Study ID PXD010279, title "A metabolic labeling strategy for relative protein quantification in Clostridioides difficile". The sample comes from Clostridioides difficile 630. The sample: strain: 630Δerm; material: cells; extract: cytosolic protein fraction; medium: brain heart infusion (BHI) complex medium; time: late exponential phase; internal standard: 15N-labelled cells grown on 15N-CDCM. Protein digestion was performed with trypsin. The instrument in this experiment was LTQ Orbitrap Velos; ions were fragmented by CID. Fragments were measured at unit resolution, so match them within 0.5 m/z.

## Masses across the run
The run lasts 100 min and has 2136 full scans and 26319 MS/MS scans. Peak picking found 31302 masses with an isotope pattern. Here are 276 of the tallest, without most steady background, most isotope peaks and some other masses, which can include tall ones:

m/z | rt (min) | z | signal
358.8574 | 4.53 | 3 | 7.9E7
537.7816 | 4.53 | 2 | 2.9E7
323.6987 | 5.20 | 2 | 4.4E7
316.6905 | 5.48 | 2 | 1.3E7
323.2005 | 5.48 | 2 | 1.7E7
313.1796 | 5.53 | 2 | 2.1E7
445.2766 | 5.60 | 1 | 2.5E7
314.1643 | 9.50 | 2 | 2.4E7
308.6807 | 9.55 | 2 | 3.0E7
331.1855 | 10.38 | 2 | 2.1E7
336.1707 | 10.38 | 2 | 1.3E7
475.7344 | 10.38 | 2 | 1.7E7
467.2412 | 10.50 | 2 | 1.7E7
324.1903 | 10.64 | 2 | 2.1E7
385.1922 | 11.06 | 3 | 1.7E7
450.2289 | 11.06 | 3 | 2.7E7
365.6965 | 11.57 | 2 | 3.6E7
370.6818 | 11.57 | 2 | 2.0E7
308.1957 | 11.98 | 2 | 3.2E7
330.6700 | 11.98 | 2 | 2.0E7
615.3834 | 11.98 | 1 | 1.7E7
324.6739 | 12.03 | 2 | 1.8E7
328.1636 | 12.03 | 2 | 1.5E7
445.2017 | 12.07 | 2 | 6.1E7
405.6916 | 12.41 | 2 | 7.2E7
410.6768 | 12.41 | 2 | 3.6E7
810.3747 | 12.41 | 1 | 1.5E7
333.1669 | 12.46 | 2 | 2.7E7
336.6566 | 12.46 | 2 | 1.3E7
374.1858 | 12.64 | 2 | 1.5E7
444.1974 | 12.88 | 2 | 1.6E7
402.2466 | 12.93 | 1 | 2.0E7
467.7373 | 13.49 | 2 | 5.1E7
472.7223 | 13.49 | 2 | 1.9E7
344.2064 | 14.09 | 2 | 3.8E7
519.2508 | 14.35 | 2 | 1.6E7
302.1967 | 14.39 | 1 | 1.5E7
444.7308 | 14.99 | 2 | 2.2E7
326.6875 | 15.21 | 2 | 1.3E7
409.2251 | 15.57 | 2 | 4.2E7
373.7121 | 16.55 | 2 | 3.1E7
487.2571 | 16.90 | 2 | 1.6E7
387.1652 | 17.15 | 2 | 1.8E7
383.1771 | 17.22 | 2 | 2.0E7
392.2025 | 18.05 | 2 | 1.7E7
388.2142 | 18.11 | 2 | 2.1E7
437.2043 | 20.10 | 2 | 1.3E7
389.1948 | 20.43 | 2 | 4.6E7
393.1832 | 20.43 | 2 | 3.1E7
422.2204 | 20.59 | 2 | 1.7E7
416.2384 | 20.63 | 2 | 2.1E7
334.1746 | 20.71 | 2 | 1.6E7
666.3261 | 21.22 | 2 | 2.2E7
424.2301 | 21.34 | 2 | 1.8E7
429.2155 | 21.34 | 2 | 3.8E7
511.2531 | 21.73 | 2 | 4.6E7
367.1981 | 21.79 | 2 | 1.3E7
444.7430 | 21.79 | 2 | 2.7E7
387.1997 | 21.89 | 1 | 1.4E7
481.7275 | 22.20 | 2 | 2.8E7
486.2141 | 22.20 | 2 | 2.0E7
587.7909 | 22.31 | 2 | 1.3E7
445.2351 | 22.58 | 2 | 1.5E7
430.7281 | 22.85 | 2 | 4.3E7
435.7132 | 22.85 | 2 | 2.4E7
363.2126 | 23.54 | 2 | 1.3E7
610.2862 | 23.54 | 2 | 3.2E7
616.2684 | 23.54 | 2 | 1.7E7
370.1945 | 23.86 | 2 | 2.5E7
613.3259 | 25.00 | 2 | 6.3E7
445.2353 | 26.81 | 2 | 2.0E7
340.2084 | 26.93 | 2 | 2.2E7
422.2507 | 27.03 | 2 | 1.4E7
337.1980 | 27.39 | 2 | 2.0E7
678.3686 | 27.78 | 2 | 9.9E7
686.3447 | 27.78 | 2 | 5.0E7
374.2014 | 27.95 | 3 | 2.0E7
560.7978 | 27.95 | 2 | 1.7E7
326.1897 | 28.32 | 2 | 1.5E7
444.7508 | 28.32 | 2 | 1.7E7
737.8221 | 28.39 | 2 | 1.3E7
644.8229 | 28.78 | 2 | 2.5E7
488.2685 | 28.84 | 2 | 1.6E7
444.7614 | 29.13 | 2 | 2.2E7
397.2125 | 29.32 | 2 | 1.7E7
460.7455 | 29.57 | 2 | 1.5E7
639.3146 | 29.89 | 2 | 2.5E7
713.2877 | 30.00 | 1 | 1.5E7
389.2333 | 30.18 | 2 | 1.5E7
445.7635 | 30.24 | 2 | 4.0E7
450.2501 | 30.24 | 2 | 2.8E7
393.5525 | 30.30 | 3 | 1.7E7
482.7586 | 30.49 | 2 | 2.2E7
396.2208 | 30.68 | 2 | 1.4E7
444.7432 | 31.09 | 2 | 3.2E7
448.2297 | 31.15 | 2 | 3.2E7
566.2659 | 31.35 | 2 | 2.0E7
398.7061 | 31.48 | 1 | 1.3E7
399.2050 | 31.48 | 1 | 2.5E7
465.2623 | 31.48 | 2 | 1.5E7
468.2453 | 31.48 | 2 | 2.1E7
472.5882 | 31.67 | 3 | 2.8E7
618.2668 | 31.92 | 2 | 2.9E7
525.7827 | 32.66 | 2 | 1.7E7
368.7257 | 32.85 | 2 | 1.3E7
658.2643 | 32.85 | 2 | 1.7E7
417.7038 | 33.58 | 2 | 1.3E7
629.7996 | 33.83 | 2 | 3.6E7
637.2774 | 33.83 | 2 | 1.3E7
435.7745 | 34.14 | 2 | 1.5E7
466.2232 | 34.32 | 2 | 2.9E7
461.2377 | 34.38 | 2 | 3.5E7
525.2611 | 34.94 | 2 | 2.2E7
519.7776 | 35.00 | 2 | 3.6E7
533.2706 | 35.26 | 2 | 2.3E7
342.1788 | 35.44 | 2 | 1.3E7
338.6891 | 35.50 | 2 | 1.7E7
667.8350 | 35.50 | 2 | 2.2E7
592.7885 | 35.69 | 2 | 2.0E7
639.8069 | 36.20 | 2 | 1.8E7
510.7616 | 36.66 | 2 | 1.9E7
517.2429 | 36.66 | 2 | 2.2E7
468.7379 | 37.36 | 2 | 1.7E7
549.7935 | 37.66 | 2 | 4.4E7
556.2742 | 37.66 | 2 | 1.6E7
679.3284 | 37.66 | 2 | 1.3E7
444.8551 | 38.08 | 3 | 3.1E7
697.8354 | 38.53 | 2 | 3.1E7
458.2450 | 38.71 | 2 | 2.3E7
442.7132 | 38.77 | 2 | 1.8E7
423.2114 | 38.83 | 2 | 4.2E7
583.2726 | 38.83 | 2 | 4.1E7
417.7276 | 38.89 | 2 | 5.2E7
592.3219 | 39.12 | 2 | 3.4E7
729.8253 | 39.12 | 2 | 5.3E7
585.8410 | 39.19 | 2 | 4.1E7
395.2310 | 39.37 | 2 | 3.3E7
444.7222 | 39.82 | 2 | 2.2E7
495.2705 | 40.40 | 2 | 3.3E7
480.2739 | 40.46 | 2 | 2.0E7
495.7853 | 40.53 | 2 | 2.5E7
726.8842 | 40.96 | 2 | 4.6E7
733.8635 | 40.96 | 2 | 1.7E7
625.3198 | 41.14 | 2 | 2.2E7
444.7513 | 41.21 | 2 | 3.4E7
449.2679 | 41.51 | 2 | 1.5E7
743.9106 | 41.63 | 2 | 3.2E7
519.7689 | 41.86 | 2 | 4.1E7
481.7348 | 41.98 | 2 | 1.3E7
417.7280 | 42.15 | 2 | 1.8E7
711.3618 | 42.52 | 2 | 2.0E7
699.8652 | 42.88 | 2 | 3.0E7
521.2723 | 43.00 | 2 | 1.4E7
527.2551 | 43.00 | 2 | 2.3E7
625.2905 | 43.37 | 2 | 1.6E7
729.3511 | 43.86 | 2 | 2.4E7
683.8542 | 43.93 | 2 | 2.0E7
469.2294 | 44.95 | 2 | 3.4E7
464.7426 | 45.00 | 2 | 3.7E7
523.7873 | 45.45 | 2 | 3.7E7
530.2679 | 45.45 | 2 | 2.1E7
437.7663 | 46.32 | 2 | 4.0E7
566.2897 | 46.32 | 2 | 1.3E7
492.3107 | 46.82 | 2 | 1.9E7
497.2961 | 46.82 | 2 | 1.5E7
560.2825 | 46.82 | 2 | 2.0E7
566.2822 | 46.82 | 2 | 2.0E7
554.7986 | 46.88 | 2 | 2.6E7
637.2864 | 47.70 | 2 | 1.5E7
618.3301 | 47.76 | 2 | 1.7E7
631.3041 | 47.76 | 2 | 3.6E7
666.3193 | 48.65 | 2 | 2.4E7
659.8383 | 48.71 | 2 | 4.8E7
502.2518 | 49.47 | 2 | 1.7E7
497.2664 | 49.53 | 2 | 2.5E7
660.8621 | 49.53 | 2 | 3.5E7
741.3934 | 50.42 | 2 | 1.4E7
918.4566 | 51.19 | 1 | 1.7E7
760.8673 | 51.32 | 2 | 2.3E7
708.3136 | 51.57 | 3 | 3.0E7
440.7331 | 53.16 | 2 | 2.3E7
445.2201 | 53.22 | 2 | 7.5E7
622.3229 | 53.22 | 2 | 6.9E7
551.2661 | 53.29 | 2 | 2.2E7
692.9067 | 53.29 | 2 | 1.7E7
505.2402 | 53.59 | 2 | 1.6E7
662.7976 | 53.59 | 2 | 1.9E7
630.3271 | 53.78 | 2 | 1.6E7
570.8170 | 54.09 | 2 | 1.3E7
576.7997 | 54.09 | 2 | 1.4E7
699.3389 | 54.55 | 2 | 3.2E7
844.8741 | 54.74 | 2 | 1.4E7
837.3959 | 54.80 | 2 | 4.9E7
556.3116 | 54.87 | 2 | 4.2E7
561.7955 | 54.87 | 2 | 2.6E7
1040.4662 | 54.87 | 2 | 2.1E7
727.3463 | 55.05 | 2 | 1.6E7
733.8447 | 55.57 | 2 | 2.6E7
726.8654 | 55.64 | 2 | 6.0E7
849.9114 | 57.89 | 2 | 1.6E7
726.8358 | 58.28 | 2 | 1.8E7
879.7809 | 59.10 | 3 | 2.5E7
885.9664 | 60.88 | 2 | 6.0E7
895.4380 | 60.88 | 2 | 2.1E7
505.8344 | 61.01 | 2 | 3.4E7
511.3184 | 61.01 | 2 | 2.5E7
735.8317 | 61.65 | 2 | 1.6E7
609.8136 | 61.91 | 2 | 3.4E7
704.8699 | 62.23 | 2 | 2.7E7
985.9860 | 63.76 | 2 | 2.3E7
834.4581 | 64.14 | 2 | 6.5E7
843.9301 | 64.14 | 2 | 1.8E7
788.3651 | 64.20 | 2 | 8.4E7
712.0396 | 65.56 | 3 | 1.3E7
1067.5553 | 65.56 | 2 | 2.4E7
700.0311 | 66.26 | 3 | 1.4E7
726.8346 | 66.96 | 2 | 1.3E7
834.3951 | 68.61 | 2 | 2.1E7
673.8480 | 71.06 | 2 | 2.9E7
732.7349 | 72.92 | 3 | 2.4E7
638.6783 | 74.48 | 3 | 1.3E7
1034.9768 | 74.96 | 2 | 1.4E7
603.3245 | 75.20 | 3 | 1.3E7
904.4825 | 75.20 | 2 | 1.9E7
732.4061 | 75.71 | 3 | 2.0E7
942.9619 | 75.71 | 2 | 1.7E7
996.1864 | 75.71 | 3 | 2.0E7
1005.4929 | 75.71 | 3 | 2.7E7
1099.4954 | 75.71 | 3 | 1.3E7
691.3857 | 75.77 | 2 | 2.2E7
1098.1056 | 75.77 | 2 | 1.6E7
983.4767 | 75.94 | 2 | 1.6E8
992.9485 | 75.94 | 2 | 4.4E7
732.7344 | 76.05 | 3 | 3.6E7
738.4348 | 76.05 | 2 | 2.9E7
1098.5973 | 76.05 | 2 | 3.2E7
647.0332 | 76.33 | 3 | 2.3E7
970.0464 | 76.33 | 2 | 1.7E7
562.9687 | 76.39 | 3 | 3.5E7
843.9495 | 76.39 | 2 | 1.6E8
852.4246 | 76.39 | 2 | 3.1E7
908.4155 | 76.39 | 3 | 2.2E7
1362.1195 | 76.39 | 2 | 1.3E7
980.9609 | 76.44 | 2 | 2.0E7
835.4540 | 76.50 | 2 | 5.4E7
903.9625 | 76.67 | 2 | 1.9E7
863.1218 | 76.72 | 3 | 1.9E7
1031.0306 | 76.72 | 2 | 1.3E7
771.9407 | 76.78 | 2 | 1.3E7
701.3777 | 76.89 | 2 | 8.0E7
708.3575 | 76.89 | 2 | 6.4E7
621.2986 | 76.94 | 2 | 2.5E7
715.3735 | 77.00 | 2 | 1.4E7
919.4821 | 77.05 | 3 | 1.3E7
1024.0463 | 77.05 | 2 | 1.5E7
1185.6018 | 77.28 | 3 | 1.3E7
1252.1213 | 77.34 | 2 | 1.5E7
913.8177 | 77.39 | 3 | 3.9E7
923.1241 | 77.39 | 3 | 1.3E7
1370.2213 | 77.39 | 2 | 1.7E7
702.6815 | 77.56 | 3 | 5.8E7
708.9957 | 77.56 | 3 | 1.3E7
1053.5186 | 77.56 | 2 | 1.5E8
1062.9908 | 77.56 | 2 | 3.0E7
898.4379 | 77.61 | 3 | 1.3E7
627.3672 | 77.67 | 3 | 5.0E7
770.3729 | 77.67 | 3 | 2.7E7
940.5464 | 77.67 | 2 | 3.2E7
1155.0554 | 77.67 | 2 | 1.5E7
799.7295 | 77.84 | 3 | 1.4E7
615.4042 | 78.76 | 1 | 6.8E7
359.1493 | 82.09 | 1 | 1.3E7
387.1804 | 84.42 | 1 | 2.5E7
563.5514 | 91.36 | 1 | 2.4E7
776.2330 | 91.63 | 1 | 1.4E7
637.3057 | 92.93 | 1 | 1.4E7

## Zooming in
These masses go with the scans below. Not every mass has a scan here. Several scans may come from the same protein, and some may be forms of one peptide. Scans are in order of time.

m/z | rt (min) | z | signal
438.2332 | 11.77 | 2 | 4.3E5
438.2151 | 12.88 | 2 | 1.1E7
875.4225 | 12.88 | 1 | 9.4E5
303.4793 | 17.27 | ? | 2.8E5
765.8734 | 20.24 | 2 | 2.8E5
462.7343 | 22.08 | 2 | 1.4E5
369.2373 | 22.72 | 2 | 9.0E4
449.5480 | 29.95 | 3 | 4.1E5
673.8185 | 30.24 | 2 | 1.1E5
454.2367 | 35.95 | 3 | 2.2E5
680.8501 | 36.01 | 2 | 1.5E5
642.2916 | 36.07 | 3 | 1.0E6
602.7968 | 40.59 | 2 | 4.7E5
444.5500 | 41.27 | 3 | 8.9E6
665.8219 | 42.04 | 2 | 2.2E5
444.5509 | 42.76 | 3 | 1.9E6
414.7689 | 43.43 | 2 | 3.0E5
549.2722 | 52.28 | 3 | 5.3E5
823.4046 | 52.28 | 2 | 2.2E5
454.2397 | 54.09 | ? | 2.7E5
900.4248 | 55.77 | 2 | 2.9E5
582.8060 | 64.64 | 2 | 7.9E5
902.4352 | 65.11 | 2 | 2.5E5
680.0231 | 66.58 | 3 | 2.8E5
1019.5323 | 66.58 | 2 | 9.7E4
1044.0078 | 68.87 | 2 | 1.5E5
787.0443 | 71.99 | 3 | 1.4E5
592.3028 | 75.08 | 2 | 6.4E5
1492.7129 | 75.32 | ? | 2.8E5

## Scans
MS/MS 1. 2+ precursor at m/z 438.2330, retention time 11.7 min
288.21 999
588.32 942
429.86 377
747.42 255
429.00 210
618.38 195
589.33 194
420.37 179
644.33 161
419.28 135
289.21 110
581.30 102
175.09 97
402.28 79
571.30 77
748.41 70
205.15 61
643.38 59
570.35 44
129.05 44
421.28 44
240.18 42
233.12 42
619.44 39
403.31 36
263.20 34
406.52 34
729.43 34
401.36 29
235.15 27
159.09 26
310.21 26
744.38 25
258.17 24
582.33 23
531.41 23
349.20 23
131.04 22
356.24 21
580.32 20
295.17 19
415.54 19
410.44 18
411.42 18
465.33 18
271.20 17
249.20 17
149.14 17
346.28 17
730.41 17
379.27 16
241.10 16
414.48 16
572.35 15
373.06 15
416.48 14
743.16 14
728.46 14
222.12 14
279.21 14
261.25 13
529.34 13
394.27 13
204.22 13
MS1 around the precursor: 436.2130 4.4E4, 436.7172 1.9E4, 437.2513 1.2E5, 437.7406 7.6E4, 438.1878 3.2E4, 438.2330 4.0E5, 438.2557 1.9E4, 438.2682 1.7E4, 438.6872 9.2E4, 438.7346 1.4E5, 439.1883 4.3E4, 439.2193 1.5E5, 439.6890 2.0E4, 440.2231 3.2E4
Best match: KESGADLR [99%]
Source protein: ATP-dependent 6-phosphofructokinase (pfkA, Q180P4)
Peak labels: 175.09 = y1 | 240.18 = b2-H2O | 258.17 = b2 | 288.21 = y2 | 402.28 = b4 | 403.31 = y3 | 531.41 = y5 | 570.35 = b6-H2O | 571.30 = b6-NH3 | 572.35 = b6-NH3 isotope | 588.32 = b6 | 589.33 = b6 isotope | 618.38 = y6 | 619.44 = y6 isotope | 729.43 = y7-H2O | 747.42 = y7 | 748.41 = y7 isotope

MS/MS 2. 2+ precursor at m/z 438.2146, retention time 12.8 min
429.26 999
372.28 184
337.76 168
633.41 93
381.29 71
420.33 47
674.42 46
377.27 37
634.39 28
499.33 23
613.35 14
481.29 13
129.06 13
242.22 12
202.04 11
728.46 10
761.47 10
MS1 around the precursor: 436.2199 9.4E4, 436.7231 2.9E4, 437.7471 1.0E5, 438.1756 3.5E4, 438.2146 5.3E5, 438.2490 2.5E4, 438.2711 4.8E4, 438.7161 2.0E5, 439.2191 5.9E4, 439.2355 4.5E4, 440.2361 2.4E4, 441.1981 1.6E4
Best match: GGSPTVSDR [90%]
Source protein: ATP-dependent 6-phosphofructokinase (pfkA, Q180P4)
Peak labels: 337.76 = y6++ | 372.28 = a5 or y7-H2O++ | 377.27 = y3 | 381.29 = y7++ | 429.26 = prec-H2O++ | 481.29 = b6-H2O | 499.33 = b6 | 674.42 = y6

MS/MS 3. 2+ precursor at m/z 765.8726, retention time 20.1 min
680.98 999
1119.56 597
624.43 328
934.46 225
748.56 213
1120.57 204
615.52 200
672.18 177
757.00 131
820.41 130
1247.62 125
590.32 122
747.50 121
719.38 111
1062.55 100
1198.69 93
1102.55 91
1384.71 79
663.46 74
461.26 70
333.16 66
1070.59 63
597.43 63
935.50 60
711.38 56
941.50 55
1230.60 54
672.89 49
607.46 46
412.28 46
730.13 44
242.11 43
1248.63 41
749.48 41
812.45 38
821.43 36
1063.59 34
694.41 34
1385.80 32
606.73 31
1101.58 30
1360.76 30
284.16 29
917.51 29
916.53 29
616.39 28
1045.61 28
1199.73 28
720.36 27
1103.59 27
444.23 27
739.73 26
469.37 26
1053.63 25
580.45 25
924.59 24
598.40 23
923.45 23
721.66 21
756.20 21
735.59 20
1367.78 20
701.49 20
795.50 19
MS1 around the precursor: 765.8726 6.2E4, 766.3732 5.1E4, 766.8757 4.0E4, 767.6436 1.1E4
Best match: AVLQGQNTEEQGEK [99%]
Source protein: PTS system, beta-glucoside-specific IIABC component, bglF5 (bglF5, Q184X5)
Peak labels: 284.16 = b3 | 333.16 = y3 | 412.28 = b4 | 444.23 = y4-NH3 | 461.26 = y4 | 469.37 = b5 | 580.45 = b6-NH3 | 590.32 = y5 | 597.43 = b6 | 598.40 = b6 isotope | 615.52 = y11-H2O++ | 624.43 = y11++ | 672.18 = y12-H2O++ | 680.98 = y12++ | 694.41 = b7-NH3 | 701.49 = y6-H2O | 711.38 = b7 | 719.38 = y6 | 720.36 = y6 isotope | 757.00 = prec-H2O++ | 795.50 = b8-NH3 | 812.45 = b8 | 820.41 = y7 | 821.43 = y7 isotope | 916.53 = y8-H2O | 917.51 = y8-NH3 | 923.45 = b9-H2O | 924.59 = b9-NH3 | 934.46 = y8 | 935.50 = y8 isotope | 941.50 = b9 | 1053.63 = b10-NH3 | 1062.55 = y9 | 1063.59 = y9 isotope | 1070.59 = b10 | 1101.58 = y10-H2O | 1102.55 = y10-NH3 | 1103.59 = y10-NH3 isotope | 1119.56 = y10 | 1120.57 = y10 isotope | 1198.69 = b11 | 1199.73 = b11 isotope | 1230.60 = y11-NH3 | 1247.62 = y11 | 1248.63 = y11 isotope | 1360.76 = y12 | 1367.78 = b13-NH3 | 1384.71 = b13 | 1385.80 = b13 isotope

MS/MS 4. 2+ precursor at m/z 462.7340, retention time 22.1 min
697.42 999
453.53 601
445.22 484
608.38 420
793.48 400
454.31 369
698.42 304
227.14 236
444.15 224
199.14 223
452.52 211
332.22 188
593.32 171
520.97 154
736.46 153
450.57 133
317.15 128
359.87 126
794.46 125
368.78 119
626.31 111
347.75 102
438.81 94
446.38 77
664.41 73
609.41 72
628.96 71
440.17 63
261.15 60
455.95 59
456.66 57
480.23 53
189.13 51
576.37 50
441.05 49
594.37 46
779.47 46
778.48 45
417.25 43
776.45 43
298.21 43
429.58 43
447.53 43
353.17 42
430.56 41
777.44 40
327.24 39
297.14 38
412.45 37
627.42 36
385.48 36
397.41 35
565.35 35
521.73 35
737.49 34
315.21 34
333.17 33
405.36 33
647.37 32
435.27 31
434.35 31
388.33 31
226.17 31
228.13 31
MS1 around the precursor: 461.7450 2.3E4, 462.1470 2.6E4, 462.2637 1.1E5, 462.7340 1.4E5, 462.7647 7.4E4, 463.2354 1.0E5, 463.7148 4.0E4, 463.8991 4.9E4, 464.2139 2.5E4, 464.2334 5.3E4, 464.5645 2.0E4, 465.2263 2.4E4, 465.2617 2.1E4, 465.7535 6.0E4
Best match: MGQYIANK [99%]
Source protein: Transcriptional regulator, LacI family (scrR, Q187B3)
Peak labels: 189.13 = b2 | 261.15 = y2 | 315.21 = y3-NH3 | 317.15 = b3 | 332.22 = y3 | 368.78 = y6++ | 445.22 = y4 | 446.38 = y4 isotope | 453.53 = prec-H2O++ | 480.23 = b4 | 565.35 = a5 | 576.37 = b5-NH3 | 593.32 = b5 | 594.37 = b5 isotope | 608.38 = y5 | 609.41 = y5 isotope | 647.37 = b6-NH3 | 664.41 = b6 | 736.46 = y6 | 737.49 = y6 isotope | 776.45 = y7-NH3 | 778.48 = b7 | 793.48 = y7 | 794.46 = y7 isotope

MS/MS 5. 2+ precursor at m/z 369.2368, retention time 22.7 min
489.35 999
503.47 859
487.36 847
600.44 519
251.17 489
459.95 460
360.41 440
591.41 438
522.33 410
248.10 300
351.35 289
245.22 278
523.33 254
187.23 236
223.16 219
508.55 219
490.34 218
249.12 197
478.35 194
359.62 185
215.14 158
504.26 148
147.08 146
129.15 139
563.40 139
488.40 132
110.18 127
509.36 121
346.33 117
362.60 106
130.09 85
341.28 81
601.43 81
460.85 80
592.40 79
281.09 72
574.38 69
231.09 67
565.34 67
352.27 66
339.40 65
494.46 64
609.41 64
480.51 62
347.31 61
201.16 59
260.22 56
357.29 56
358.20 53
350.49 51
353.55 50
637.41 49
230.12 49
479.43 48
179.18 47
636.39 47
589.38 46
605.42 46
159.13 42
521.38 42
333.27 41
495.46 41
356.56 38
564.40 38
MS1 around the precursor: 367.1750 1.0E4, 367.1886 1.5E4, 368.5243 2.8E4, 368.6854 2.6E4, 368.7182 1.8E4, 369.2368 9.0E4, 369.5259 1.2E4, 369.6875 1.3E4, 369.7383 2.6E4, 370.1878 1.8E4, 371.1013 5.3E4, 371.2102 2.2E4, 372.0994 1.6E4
Best match: not identified

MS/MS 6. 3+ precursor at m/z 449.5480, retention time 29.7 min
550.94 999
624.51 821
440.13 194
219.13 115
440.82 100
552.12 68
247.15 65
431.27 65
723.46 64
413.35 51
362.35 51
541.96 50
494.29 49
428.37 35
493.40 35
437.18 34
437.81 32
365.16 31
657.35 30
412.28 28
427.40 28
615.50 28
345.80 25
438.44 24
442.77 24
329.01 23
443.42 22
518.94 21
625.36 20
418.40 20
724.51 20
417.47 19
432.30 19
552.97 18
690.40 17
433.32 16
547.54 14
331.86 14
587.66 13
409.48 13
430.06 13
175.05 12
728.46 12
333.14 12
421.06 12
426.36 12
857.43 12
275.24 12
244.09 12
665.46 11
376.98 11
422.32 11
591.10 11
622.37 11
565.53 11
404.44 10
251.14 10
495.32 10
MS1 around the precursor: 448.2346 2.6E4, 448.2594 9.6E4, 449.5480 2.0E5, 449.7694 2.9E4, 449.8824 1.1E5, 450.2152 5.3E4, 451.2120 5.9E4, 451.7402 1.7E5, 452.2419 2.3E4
Best match: VFDKEAYEM[Oxidation]AK [99%]
Source protein: ATP-dependent 6-phosphofructokinase (pfkA, Q180P4)
Peak labels: 219.13 = a2 | 247.15 = b2 | 345.80 = b6++ | 362.35 = b3 | 365.16 = y3 | 427.40 = b7++ | 493.40 = y8++ | 494.29 = y4 | 495.32 = y4 isotope | 550.94 = y9++ | 624.51 = y10++ | 657.35 = y5

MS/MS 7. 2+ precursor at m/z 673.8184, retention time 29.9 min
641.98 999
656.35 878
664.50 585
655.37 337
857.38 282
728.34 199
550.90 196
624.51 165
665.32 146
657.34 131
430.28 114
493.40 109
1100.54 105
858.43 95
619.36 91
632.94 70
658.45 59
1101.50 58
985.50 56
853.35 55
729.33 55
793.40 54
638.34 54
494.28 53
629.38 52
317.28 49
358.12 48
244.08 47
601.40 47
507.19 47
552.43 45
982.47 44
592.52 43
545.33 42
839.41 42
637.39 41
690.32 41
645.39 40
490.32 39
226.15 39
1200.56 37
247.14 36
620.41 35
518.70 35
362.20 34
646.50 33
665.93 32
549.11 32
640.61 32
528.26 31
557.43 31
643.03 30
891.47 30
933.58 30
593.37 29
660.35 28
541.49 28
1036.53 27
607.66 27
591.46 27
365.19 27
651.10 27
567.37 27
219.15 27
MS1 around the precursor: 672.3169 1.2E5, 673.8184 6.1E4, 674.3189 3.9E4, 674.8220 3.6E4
Same neutral mass as scan 6, in a different charge state and at about the same time. Shared peaks include scan 6's b2, b3, y3, y4, y5, y8++, y9++ and y10++.
Best match: VFDKEAYEM[Oxidation]AK [99%]
Source protein: ATP-dependent 6-phosphofructokinase (pfkA, Q180P4)
Peak labels: 219.15 = a2 | 247.14 = b2 | 362.20 = b3 | 365.19 = y3 | 490.32 = b4 | 493.40 = y8++ | 494.28 = y4 | 550.90 = y9++ | 601.40 = b5-H2O | 619.36 = b5 | 620.41 = b5 isotope | 624.51 = y10++ | 657.34 = y5 | 658.45 = y5 isotope | 664.50 = prec-H2O++ | 690.32 = b6 | 728.34 = y6 | 729.33 = y6 isotope | 839.41 = y7-H2O | 857.38 = y7 | 858.43 = y7 isotope | 982.47 = b8 | 985.50 = y8 | 1100.54 = y9 | 1200.56 = b10

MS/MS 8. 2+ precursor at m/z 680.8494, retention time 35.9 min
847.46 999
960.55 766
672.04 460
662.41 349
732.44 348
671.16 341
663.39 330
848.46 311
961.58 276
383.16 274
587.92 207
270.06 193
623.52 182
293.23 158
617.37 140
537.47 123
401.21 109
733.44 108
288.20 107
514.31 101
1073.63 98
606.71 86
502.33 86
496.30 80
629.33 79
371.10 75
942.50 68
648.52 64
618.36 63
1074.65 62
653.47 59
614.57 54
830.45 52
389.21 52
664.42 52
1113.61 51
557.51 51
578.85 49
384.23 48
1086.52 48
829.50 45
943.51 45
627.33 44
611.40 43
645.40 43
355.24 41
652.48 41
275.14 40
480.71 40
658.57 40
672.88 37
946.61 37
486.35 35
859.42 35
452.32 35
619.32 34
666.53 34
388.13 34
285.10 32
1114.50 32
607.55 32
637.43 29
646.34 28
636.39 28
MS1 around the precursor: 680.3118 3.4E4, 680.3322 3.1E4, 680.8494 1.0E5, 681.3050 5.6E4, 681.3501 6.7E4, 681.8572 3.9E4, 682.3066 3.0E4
Best match: DATILN[Deamidated]DDNIKK [98%]
Source protein: PTS system, glucose-like IIBC component (CD630_30890, Q184S5)
Peak labels: 270.06 = b3-H2O | 275.14 = y2 | 288.20 = b3 | 383.16 = b4-H2O | 401.21 = b4 | 486.35 = a5 | 496.30 = b5-H2O | 502.33 = y4 | 514.31 = b5 | 537.47 = y9++ | 587.92 = y10++ | 611.40 = b6-H2O | 617.37 = y5 | 618.36 = y5 isotope | 623.52 = y11++ | 629.33 = b6 | 672.04 = prec-H2O++ | 732.44 = y6 | 733.44 = y6 isotope | 829.50 = y7-H2O | 830.45 = y7-NH3 | 847.46 = y7 | 848.46 = y7 isotope | 859.42 = b8 | 942.50 = y8-H2O | 960.55 = y8 | 961.58 = y8 isotope | 1073.63 = y9 | 1074.65 = y9 isotope | 1086.52 = b10

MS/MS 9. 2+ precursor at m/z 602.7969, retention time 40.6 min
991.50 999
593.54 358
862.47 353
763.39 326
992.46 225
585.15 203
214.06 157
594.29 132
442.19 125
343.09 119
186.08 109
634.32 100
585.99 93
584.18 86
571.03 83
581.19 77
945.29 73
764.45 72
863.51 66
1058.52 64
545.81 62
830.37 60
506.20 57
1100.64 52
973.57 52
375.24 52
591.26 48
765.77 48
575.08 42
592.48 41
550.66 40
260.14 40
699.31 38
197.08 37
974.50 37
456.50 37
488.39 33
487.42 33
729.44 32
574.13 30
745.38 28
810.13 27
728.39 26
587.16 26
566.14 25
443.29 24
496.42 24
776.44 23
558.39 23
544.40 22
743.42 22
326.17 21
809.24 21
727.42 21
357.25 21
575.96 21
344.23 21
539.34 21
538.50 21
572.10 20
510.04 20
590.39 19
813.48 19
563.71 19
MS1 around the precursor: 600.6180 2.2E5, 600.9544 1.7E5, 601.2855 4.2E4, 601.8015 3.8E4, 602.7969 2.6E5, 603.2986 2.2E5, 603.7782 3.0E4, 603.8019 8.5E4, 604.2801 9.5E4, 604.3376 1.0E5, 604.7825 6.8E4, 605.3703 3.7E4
Best match: NVEVEQMDLK [99%]
Source protein: Uncharacterized protein (CD630_16420, Q186J5)
Peak labels: 186.08 = a2 | 197.08 = b2-NH3 | 214.06 = b2 | 260.14 = y2 | 326.17 = b3-NH3 | 343.09 = b3 | 357.25 = y3-H2O | 375.24 = y3 | 442.19 = b4 | 443.29 = b4 isotope | 506.20 = y4 | 545.81 = y9++ | 593.54 = prec-H2O++ | 634.32 = y5 | 699.31 = b6 | 745.38 = y6-H2O | 763.39 = y6 | 764.45 = y6 isotope | 830.37 = b7 | 862.47 = y7 | 863.51 = y7 isotope | 945.29 = b8 | 991.50 = y8 | 992.46 = y8 isotope | 1058.52 = b9

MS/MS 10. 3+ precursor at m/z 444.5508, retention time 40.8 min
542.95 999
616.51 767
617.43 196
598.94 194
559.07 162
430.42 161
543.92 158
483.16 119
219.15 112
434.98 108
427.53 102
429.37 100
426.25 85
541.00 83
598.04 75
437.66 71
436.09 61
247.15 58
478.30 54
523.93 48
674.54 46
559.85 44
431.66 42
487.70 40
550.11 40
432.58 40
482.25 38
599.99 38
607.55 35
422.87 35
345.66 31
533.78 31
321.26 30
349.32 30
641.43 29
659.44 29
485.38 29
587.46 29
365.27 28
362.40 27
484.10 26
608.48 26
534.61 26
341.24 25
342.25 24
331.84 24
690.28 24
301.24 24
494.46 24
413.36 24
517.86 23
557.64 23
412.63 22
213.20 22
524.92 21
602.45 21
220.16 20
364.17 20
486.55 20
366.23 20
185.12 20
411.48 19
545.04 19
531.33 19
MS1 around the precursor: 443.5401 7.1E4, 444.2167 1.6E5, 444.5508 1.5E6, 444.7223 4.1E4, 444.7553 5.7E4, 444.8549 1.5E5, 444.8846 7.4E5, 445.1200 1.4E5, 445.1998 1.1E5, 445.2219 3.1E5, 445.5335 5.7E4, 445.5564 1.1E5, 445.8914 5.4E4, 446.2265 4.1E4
Best match: VFDKEAYEMAK with an M+1 precursor [99%]
Source protein: ATP-dependent 6-phosphofructokinase (pfkA, Q180P4)
Peak labels: 219.15 = a2 | 247.15 = b2 | 349.32 = y3 | 427.53 = b7++ | 478.30 = y4 | 483.16 = b8-H2O++ or b8-NH3++ | 542.95 = y9++ | 616.51 = y10++ | 641.43 = y5 | 690.28 = b6

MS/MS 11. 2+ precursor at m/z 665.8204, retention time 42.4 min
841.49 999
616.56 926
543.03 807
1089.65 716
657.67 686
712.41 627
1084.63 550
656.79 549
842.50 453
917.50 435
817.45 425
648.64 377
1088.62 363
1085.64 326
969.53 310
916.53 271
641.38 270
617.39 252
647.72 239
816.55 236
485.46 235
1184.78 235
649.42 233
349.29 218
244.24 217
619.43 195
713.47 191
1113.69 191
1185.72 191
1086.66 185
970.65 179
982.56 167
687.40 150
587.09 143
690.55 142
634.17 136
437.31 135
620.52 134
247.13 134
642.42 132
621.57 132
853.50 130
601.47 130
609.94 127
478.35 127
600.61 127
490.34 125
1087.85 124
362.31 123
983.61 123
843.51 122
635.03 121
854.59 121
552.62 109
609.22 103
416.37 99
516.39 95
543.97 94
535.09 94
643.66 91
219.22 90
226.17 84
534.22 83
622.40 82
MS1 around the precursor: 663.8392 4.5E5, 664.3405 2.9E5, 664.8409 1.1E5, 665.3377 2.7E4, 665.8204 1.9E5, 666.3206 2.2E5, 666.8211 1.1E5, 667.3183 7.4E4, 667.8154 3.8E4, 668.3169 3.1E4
Relative to scan 6, this peptide measures about 16.00 Da lighter. The peaks in common include that scan's b2 and b3. Shifted by that mass, divided by the ion's charge: that scan's y3 to 349.29, y4 to 478.35, y5 to 641.38, y8++ to 485.46, y9++ to 543.03.
Best match: VFDKEAYEMAK [99%]
Source protein: ATP-dependent 6-phosphofructokinase (pfkA, Q180P4)
Peak labels: 219.22 = a2 | 247.13 = b2 | 349.29 = y3 | 362.31 = b3 | 478.35 = y4 | 485.46 = y8++ | 490.34 = b4 | 543.03 = y9++ | 601.47 = b5-H2O | 616.56 = y10++ | 619.43 = b5 | 641.38 = y5 | 642.42 = y5 isotope | 656.79 = prec-H2O++ | 690.55 = b6 | 712.41 = y6 | 713.47 = y6 isotope | 841.49 = y7 | 842.50 = y7 isotope | 853.50 = b7 | 969.53 = y8 | 970.65 = y8 isotope | 982.56 = b8 | 983.61 = b8 isotope | 1084.63 = y9 | 1085.64 = y9 isotope | 1113.69 = b9

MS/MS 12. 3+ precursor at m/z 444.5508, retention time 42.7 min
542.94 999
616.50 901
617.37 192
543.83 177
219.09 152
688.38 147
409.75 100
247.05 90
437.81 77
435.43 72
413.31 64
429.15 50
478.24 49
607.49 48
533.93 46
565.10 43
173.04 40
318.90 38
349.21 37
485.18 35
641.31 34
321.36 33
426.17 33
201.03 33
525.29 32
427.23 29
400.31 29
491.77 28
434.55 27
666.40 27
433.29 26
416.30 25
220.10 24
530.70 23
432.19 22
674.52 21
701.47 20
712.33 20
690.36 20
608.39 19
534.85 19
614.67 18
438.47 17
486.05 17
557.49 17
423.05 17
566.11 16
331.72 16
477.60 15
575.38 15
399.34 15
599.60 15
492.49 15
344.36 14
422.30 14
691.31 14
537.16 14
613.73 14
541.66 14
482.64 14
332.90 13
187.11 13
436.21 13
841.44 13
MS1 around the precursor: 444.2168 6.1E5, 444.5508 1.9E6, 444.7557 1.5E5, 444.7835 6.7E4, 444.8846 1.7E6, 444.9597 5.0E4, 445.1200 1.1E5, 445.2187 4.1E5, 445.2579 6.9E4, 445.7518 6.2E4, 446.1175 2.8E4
Best match: VFDKEAYEMAK with an M+1 precursor [99%]
Source protein: ATP-dependent 6-phosphofructokinase (pfkA, Q180P4)
Peak labels: 219.09 = a2 | 247.05 = b2 | 321.36 = y5++ | 349.21 = y3 | 478.24 = y4 | 485.18 = y8++ | 491.77 = b8++ | 542.94 = y9++ | 616.50 = y10++ | 641.31 = y5 | 712.33 = y6

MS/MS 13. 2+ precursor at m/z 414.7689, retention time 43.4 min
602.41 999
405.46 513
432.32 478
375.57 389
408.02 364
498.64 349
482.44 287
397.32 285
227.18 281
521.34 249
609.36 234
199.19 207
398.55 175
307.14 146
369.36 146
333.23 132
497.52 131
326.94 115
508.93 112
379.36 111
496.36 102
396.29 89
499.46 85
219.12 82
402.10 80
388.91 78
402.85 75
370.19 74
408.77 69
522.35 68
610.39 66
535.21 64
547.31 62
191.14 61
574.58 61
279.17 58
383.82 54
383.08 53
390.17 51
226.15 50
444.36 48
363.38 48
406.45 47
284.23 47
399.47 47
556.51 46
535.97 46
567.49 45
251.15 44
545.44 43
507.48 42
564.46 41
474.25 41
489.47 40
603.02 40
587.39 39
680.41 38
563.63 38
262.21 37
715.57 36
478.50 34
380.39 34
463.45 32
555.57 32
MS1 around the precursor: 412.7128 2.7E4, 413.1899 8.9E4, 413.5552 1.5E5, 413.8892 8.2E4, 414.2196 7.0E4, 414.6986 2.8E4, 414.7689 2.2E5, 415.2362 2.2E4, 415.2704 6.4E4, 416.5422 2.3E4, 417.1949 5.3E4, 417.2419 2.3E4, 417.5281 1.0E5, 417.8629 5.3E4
Best match: LLGIVASR [99%]
Source protein: Inositol-5'-monophosphate dehydrogenase (IMP dehydrogenase) (IMPDH) (IMPD) (guaB, Q185K9)
Peak labels: 199.19 = a2 | 227.18 = b2 | 262.21 = y2 | 284.23 = b3 | 333.23 = y3 | 369.36 = a4 | 379.36 = b4-H2O | 380.39 = b4-H2O isotope | 397.32 = b4 | 405.46 = prec-H2O++ | 432.32 = y4 | 496.36 = b5 | 545.44 = y5 | 567.49 = b6 | 602.41 = y6 | 715.57 = y7

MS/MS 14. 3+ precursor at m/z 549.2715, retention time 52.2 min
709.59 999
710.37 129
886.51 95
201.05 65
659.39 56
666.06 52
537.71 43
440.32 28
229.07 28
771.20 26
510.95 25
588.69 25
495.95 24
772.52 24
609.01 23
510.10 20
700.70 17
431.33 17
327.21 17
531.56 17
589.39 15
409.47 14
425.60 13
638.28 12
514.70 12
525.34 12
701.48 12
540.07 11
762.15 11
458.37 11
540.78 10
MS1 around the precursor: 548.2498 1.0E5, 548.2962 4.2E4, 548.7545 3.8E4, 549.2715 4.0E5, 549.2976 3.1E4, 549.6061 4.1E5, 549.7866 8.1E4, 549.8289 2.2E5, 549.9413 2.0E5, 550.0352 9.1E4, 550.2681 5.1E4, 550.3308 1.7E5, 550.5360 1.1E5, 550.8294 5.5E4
Best match: DISNLIEEEGNKER [90%]
Source protein: Uncharacterized protein (CD630_16420, Q186J5)
Peak labels: 201.05 = a2 | 229.07 = b2 | 495.95 = y8++ | 510.95 = y13+++ | 609.01 = y10++ | 666.06 = y11++ | 709.59 = y12++ | 886.51 = a8

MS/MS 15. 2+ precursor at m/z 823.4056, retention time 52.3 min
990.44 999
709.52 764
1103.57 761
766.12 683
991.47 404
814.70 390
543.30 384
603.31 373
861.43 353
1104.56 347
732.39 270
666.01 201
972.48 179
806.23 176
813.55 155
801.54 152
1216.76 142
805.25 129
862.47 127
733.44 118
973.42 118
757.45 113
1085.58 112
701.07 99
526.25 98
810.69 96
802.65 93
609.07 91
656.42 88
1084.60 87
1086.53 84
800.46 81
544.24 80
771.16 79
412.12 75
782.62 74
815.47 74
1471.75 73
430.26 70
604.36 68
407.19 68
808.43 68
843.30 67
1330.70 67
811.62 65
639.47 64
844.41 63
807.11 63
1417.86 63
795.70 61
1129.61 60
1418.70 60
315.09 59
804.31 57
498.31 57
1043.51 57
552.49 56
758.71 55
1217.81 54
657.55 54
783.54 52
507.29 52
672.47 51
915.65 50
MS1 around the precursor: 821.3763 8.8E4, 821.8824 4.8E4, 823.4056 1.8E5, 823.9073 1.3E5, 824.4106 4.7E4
The same neutral mass as scan 14, in a different charge state and at about the same time. The peaks in common include scan 14's y10++, y11++ and y12++.
Best match: DISNLIEEEGNKER [99%]
Source protein: Uncharacterized protein (CD630_16420, Q186J5)
Peak labels: 412.12 = b4-H2O | 430.26 = b4 | 526.25 = b5-NH3 | 543.30 = b5 | 544.24 = b5 isotope | 552.49 = y9++ | 603.31 = y5 | 604.36 = y5 isotope | 609.07 = y10++ | 639.47 = b6-NH3 | 656.42 = b6 | 666.01 = y11++ | 709.52 = y12++ | 732.39 = y6 | 733.44 = y6 isotope | 766.12 = y13++ | 814.70 = prec-H2O++ | 861.43 = y7 | 862.47 = y7 isotope | 972.48 = y8-H2O | 990.44 = y8 | 991.47 = y8 isotope | 1043.51 = b9 | 1085.58 = y9-H2O | 1103.57 = y9 | 1104.56 = y9 isotope | 1216.76 = y10 | 1217.81 = y10 isotope | 1330.70 = y11 | 1417.86 = y12 | 1418.70 = y12 isotope | 1471.75 = b13

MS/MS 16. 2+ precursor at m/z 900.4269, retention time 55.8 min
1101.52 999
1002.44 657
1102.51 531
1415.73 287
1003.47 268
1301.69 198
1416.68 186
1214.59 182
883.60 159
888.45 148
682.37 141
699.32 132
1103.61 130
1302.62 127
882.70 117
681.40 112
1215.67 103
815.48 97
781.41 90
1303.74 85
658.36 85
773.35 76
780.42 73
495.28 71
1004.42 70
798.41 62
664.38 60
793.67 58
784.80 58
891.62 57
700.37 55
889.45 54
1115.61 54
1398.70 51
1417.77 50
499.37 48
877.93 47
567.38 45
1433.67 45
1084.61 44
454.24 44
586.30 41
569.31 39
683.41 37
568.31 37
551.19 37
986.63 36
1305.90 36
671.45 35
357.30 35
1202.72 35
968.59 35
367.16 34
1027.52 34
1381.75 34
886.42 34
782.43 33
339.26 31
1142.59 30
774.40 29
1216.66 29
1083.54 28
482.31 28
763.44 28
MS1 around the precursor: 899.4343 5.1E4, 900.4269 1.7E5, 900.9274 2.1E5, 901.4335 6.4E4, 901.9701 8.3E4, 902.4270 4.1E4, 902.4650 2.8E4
Best match: VDGINSIVNDDYGAGYK [99%]
Source protein: Transcriptional regulator, LacI family (scrR, Q187B3)
Peak labels: 357.30 = a4 | 482.31 = b5-NH3 | 495.28 = y5 | 499.37 = b5 | 569.31 = b6-NH3 | 586.30 = b6 | 658.36 = y6 | 671.45 = a7 | 681.40 = b7-H2O | 682.37 = b7-NH3 | 683.41 = b7-NH3 isotope | 699.32 = b7 | 700.37 = b7 isotope | 773.35 = y7 | 774.40 = y7 isotope | 780.42 = b8-H2O | 781.41 = b8-NH3 | 782.43 = b8-NH3 isotope | 798.41 = b8 | 888.45 = y8 | 889.45 = y8 isotope | 891.62 = prec-H2O++ | 1002.44 = y9 | 1003.47 = y9 isotope | 1027.52 = b10 | 1083.54 = y10-H2O | 1101.52 = y10 | 1102.51 = y10 isotope | 1142.59 = b11 | 1214.59 = y11 | 1215.67 = y11 isotope | 1301.69 = y12 | 1302.62 = y12 isotope | 1398.70 = y13-NH3 | 1415.73 = y13 | 1433.67 = b14

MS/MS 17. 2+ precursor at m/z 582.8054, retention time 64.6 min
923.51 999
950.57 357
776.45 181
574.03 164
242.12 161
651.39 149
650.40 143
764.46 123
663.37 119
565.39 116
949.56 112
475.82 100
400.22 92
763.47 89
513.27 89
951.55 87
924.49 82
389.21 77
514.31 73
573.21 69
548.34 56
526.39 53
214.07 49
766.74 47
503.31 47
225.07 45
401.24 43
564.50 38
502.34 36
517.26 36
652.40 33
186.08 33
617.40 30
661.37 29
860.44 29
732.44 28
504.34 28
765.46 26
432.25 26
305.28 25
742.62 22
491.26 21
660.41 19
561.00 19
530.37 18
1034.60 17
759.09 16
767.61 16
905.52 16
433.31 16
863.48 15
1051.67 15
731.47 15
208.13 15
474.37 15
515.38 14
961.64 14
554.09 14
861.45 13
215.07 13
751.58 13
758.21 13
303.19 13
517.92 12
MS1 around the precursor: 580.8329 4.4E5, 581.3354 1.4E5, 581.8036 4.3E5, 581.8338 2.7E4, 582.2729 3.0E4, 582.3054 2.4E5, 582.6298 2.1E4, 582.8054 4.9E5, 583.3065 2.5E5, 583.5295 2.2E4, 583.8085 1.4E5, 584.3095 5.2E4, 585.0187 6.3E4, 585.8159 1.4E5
Best match: IQFLDGWTGK [99%]
Source protein: Uncharacterized protein (CD630_16420, Q186J5)
Peak labels: 186.08 = y2-H2O | 214.07 = a2 | 225.07 = b2-NH3 | 242.12 = b2 | 305.28 = y3 | 389.21 = b3 | 491.26 = y4 | 502.34 = b4 | 517.26 = y9-H2O++ | 526.39 = y9++ | 548.34 = y5 | 574.03 = prec-H2O++ | 617.40 = b5 | 663.37 = y6 | 776.45 = y7 | 860.44 = b7 | 861.45 = b7 isotope | 923.51 = y8 | 924.49 = y8 isotope

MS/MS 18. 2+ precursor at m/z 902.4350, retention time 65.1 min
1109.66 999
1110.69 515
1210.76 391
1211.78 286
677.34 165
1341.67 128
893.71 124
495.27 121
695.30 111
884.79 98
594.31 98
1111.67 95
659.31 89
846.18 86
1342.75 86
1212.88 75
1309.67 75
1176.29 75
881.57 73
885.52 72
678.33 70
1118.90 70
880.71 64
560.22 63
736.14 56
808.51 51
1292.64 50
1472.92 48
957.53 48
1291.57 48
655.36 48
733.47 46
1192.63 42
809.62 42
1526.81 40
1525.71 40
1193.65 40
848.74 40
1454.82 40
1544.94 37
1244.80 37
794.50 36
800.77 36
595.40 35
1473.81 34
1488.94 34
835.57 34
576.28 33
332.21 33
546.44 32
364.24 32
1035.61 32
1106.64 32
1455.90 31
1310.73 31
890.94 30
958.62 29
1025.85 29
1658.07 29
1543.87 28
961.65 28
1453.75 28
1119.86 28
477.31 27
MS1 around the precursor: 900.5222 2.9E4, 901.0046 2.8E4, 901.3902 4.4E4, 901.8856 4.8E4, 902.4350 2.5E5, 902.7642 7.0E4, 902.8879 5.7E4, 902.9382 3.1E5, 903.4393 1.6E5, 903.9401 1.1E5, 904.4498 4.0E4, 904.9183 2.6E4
Best match: VSEFMTPMSSIVYANK [99%]
Source protein: Inositol-5'-monophosphate dehydrogenase (IMP dehydrogenase) (IMPDH) (IMPD) (guaB, Q185K9)
Peak labels: 332.21 = y3 | 477.31 = y4-H2O | 495.27 = y4 | 594.31 = b5 or y5 | 677.34 = b6-H2O | 695.30 = b6 | 794.50 = y7 | 881.57 = y8 | 893.71 = prec-H2O++ | 1109.66 = y10 | 1110.69 = y10 isotope | 1210.76 = y11 | 1211.78 = y11 isotope | 1291.57 = b12-H2O | 1309.67 = b12 | 1310.73 = b12 isotope | 1341.67 = y12 | 1342.75 = y12 isotope | 1454.82 = b13-H2O | 1455.90 = b13-H2O isotope | 1525.71 = b14-H2O | 1526.81 = b14-H2O isotope | 1543.87 = b14

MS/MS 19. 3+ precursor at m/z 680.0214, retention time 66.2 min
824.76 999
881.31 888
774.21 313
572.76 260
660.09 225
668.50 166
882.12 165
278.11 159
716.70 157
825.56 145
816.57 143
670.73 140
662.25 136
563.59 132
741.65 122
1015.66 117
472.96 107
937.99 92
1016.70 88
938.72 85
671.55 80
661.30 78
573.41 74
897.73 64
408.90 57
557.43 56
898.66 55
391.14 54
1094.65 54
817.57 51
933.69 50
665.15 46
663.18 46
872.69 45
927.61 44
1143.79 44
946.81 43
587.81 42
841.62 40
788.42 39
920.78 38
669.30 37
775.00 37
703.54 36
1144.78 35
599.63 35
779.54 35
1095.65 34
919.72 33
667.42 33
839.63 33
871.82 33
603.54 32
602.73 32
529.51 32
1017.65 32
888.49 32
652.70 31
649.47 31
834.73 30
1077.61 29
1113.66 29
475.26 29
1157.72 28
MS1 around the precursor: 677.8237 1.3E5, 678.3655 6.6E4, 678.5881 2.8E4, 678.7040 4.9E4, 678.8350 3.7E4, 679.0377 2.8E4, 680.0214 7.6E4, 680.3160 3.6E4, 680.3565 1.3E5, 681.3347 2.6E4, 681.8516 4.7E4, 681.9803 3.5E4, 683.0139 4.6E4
Best match: YNITDINFIKPGVGETTR [99%]
Source protein: Uncharacterized protein (CD630_16420, Q186J5)
Peak labels: 278.11 = b2 | 391.14 = b3 | 472.96 = y9++ | 475.26 = b4-NH3 | 529.51 = y10++ | 563.59 = y5 | 660.09 = y12++ | 662.25 = y6 | 663.18 = y6 isotope | 716.70 = y13++ | 774.21 = y14++ | 816.57 = y8 | 817.57 = y8 isotope | 824.76 = y15++ | 881.31 = y16++ | 937.99 = y17++ | 1094.65 = b9 | 1095.65 = b9 isotope

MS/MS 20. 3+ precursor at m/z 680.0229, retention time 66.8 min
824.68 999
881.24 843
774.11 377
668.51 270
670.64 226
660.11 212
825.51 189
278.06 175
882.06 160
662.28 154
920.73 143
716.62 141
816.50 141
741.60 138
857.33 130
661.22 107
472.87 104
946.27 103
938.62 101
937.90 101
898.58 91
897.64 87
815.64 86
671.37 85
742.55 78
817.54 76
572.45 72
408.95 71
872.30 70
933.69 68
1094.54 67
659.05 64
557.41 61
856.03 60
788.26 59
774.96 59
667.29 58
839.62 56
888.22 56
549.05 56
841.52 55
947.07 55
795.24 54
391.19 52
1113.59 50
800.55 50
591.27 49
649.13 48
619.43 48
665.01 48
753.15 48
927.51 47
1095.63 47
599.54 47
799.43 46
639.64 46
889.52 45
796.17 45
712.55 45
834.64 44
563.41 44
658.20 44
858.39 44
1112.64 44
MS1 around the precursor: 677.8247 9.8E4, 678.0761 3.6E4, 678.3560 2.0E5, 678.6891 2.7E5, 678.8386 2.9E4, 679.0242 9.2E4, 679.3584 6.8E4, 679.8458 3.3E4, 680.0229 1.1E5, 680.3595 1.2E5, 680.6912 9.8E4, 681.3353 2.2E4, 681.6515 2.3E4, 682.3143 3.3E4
The same precursor as scan 19. The peaks in common include that scan's y8, y9++, y12++, y13++, y14++, y15++, y16++ and y17++.
Best match: YNITDINFIKPGVGETTR [99%]
Source protein: Uncharacterized protein (CD630_16420, Q186J5)
Peak labels: 278.06 = b2 | 391.19 = b3 | 472.87 = y9++ | 563.41 = y5 | 660.11 = y12++ | 662.28 = y6 | 716.62 = y13++ | 774.11 = y14++ | 815.64 = y15-H2O++ | 816.50 = y8 | 817.54 = y8 isotope | 824.68 = y15++ | 881.24 = y16++ | 937.90 = y17++ | 1094.54 = b9 | 1095.63 = b9 isotope

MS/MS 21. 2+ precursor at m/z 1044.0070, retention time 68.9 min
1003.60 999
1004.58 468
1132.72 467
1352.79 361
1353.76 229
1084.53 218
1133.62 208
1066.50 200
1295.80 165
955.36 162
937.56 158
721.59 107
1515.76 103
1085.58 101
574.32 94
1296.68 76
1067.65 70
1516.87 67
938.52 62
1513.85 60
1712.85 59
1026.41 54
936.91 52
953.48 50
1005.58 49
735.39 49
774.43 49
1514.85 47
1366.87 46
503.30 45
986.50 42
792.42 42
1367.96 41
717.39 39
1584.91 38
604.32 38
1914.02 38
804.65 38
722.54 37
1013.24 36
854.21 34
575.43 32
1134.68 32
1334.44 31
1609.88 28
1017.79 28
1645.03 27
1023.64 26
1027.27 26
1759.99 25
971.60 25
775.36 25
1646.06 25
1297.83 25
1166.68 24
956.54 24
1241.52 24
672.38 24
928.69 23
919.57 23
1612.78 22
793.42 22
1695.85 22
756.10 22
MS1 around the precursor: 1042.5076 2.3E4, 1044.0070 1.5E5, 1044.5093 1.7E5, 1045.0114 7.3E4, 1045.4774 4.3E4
Best match: TIIDEYGYEPNAFAQSLR [99%]
Source protein: Transcriptional regulator, LacI family (scrR, Q187B3)
Peak labels: 503.30 = y4 | 574.32 = y5 | 575.43 = y5 isotope | 717.39 = b6-H2O | 721.59 = y6 | 722.54 = y6 isotope | 735.39 = b6 | 937.56 = b8-H2O | 938.52 = b8-H2O isotope | 955.36 = b8 | 956.54 = b8 isotope | 1003.60 = y9 | 1004.58 = y9 isotope | 1066.50 = b9-H2O | 1067.65 = b9-H2O isotope | 1084.53 = b9 | 1085.58 = b9 isotope | 1132.72 = y10 | 1133.62 = y10 isotope | 1295.80 = y11 or b11 | 1352.79 = y12 | 1353.76 = y12 isotope | 1366.87 = b12 | 1367.96 = b12 isotope | 1513.85 = b13 | 1514.85 = b13 isotope | 1515.76 = y13 | 1516.87 = y13 isotope | 1584.91 = b14 | 1645.03 = y14 | 1646.06 = y14 isotope | 1695.85 = b15-NH3 | 1712.85 = b15 | 1759.99 = y15

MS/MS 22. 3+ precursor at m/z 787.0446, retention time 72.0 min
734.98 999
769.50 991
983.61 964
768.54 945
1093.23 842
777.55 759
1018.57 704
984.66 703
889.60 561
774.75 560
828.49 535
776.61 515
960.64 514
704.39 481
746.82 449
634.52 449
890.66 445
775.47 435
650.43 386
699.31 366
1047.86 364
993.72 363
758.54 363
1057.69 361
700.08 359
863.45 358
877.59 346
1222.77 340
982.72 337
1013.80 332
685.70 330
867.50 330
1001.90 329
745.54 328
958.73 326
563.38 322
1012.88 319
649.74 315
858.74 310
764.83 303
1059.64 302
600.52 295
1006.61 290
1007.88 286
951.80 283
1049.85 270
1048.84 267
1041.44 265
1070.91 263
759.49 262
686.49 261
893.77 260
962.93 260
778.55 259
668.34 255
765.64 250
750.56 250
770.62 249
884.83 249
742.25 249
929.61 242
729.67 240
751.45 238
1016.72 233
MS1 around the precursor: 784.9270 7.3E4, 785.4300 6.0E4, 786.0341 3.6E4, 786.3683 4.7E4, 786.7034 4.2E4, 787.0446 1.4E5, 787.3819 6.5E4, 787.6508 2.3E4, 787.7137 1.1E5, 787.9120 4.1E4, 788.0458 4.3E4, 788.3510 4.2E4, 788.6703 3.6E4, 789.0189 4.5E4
Best match: EGGISFIYGSQTIENEAAM[Oxidation]VAR [90%]
Source protein: Inositol-5'-monophosphate dehydrogenase (IMP dehydrogenase) (IMPDH) (IMPD) (guaB, Q185K9)
Peak labels: 563.38 = y5 | 634.52 = y6 | 668.34 = b13-H2O++ | 704.39 = b7 | 742.25 = b14++ | 746.82 = y14++ | 828.49 = y15++ | 863.45 = b16++ | 867.50 = b8 | 877.59 = y8 | 884.83 = y16++ | 958.73 = y17++ | 1001.90 = y18++ | 1006.61 = y9 | 1007.88 = b19++ | 1057.69 = b20++ | 1093.23 = b21++

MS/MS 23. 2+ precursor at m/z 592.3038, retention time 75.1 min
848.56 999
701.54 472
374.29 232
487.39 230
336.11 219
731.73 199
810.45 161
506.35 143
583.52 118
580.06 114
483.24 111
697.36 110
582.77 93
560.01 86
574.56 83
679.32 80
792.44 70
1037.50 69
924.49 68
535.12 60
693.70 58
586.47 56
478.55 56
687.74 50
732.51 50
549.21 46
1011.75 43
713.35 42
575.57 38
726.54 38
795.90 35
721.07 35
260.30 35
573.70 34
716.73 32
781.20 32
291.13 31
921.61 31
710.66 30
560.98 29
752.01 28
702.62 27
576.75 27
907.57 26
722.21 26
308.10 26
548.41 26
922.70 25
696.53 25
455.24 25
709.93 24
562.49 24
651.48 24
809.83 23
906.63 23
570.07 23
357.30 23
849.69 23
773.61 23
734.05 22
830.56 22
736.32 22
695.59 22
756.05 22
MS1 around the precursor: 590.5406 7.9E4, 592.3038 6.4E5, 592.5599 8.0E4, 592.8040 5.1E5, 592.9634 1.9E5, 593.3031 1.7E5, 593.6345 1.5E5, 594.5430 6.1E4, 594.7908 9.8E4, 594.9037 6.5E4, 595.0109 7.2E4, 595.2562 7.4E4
Best match: DGYFDVLNIK [99%]
Source protein: Uncharacterized protein (CD630_16420, Q186J5)
Peak labels: 260.30 = y2 | 308.10 = a3 | 336.11 = b3 | 357.30 = y3-NH3 | 374.29 = y3 | 455.24 = a4 | 483.24 = b4 | 487.39 = y4 | 506.35 = y8++ | 583.52 = prec-H2O++ | 586.47 = y5 | 679.32 = b6-H2O | 697.36 = b6 | 701.54 = y6 | 702.62 = y6 isotope | 792.44 = b7-H2O | 810.45 = b7 | 830.56 = y7-H2O | 848.56 = y7 | 849.69 = y7 isotope | 924.49 = b8 | 1037.50 = b9

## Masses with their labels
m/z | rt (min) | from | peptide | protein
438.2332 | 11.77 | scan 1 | KESGADLR | pfkA
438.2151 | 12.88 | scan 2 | GGSPTVSDR | pfkA
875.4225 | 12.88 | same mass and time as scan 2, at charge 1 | GGSPTVSDR | pfkA
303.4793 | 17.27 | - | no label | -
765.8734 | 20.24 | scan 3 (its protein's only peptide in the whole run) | AVLQGQNTEEQGEK | bglF5 (rests on one peptide)
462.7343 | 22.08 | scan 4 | MGQYIANK | scrR
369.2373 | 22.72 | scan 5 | no label | -
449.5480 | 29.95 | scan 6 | VFDKEAYEM[Oxidation]AK | pfkA
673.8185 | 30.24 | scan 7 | VFDKEAYEM[Oxidation]AK | pfkA
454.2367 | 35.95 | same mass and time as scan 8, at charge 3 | DATILN[Deamidated]DDNIKK | PTS system, glucose-like IIBC component (Q184S5)
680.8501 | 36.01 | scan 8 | DATILN[Deamidated]DDNIKK | PTS system, glucose-like IIBC component (Q184S5)
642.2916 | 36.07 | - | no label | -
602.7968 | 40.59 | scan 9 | NVEVEQMDLK | Uncharacterized protein (Q186J5)
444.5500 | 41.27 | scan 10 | VFDKEAYEMAK with an M+1 precursor | pfkA
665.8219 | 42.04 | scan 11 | VFDKEAYEMAK | pfkA
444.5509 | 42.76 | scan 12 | VFDKEAYEMAK with an M+1 precursor | pfkA
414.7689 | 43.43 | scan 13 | LLGIVASR | guaB
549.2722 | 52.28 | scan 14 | DISNLIEEEGNKER | Uncharacterized protein (Q186J5)
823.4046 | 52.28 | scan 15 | DISNLIEEEGNKER | Uncharacterized protein (Q186J5)
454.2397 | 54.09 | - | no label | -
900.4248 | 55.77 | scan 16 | VDGINSIVNDDYGAGYK | scrR
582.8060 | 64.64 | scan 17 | IQFLDGWTGK | Uncharacterized protein (Q186J5)
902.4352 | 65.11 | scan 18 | VSEFMTPMSSIVYANK | guaB
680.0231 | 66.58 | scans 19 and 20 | YNITDINFIKPGVGETTR | Uncharacterized protein (Q186J5)
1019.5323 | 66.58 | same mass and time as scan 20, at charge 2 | YNITDINFIKPGVGETTR | Uncharacterized protein (Q186J5)
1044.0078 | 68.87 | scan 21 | TIIDEYGYEPNAFAQSLR | scrR
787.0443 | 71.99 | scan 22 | EGGISFIYGSQTIENEAAM[Oxidation]VAR | guaB
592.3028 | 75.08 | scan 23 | DGYFDVLNIK | Uncharacterized protein (Q186J5)
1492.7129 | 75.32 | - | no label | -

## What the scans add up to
- Scans 1, 2, 6, 7, 10, 11 and 12: 3 peptides of ATP-dependent 6-phosphofructokinase (pfkA, Q180P4). These scans cover residues 236-243, 253-261 and 305-315 of its 319 residues.
- Scans 4, 16 and 21: 3 peptides of Transcriptional regulator, LacI family (scrR, Q187B3). These scans cover residues 39-56 and 149-173 of its 328 residues.
- Scans 9, 14, 15, 17, 19, 20 and 23: 5 peptides of Uncharacterized protein (CD630_16420, Q186J5). These scans cover residues 18-31, 147-156, 279-288, 291-308 and 339-348 of its 362 residues.
- Scans 13, 18 and 22: 3 peptides of Inositol-5'-monophosphate dehydrogenase (IMP dehydrogenase) (IMPDH) (IMPD) (guaB, Q185K9). These scans cover residues 74-95, 143-150 and 163-178 of its 499 residues.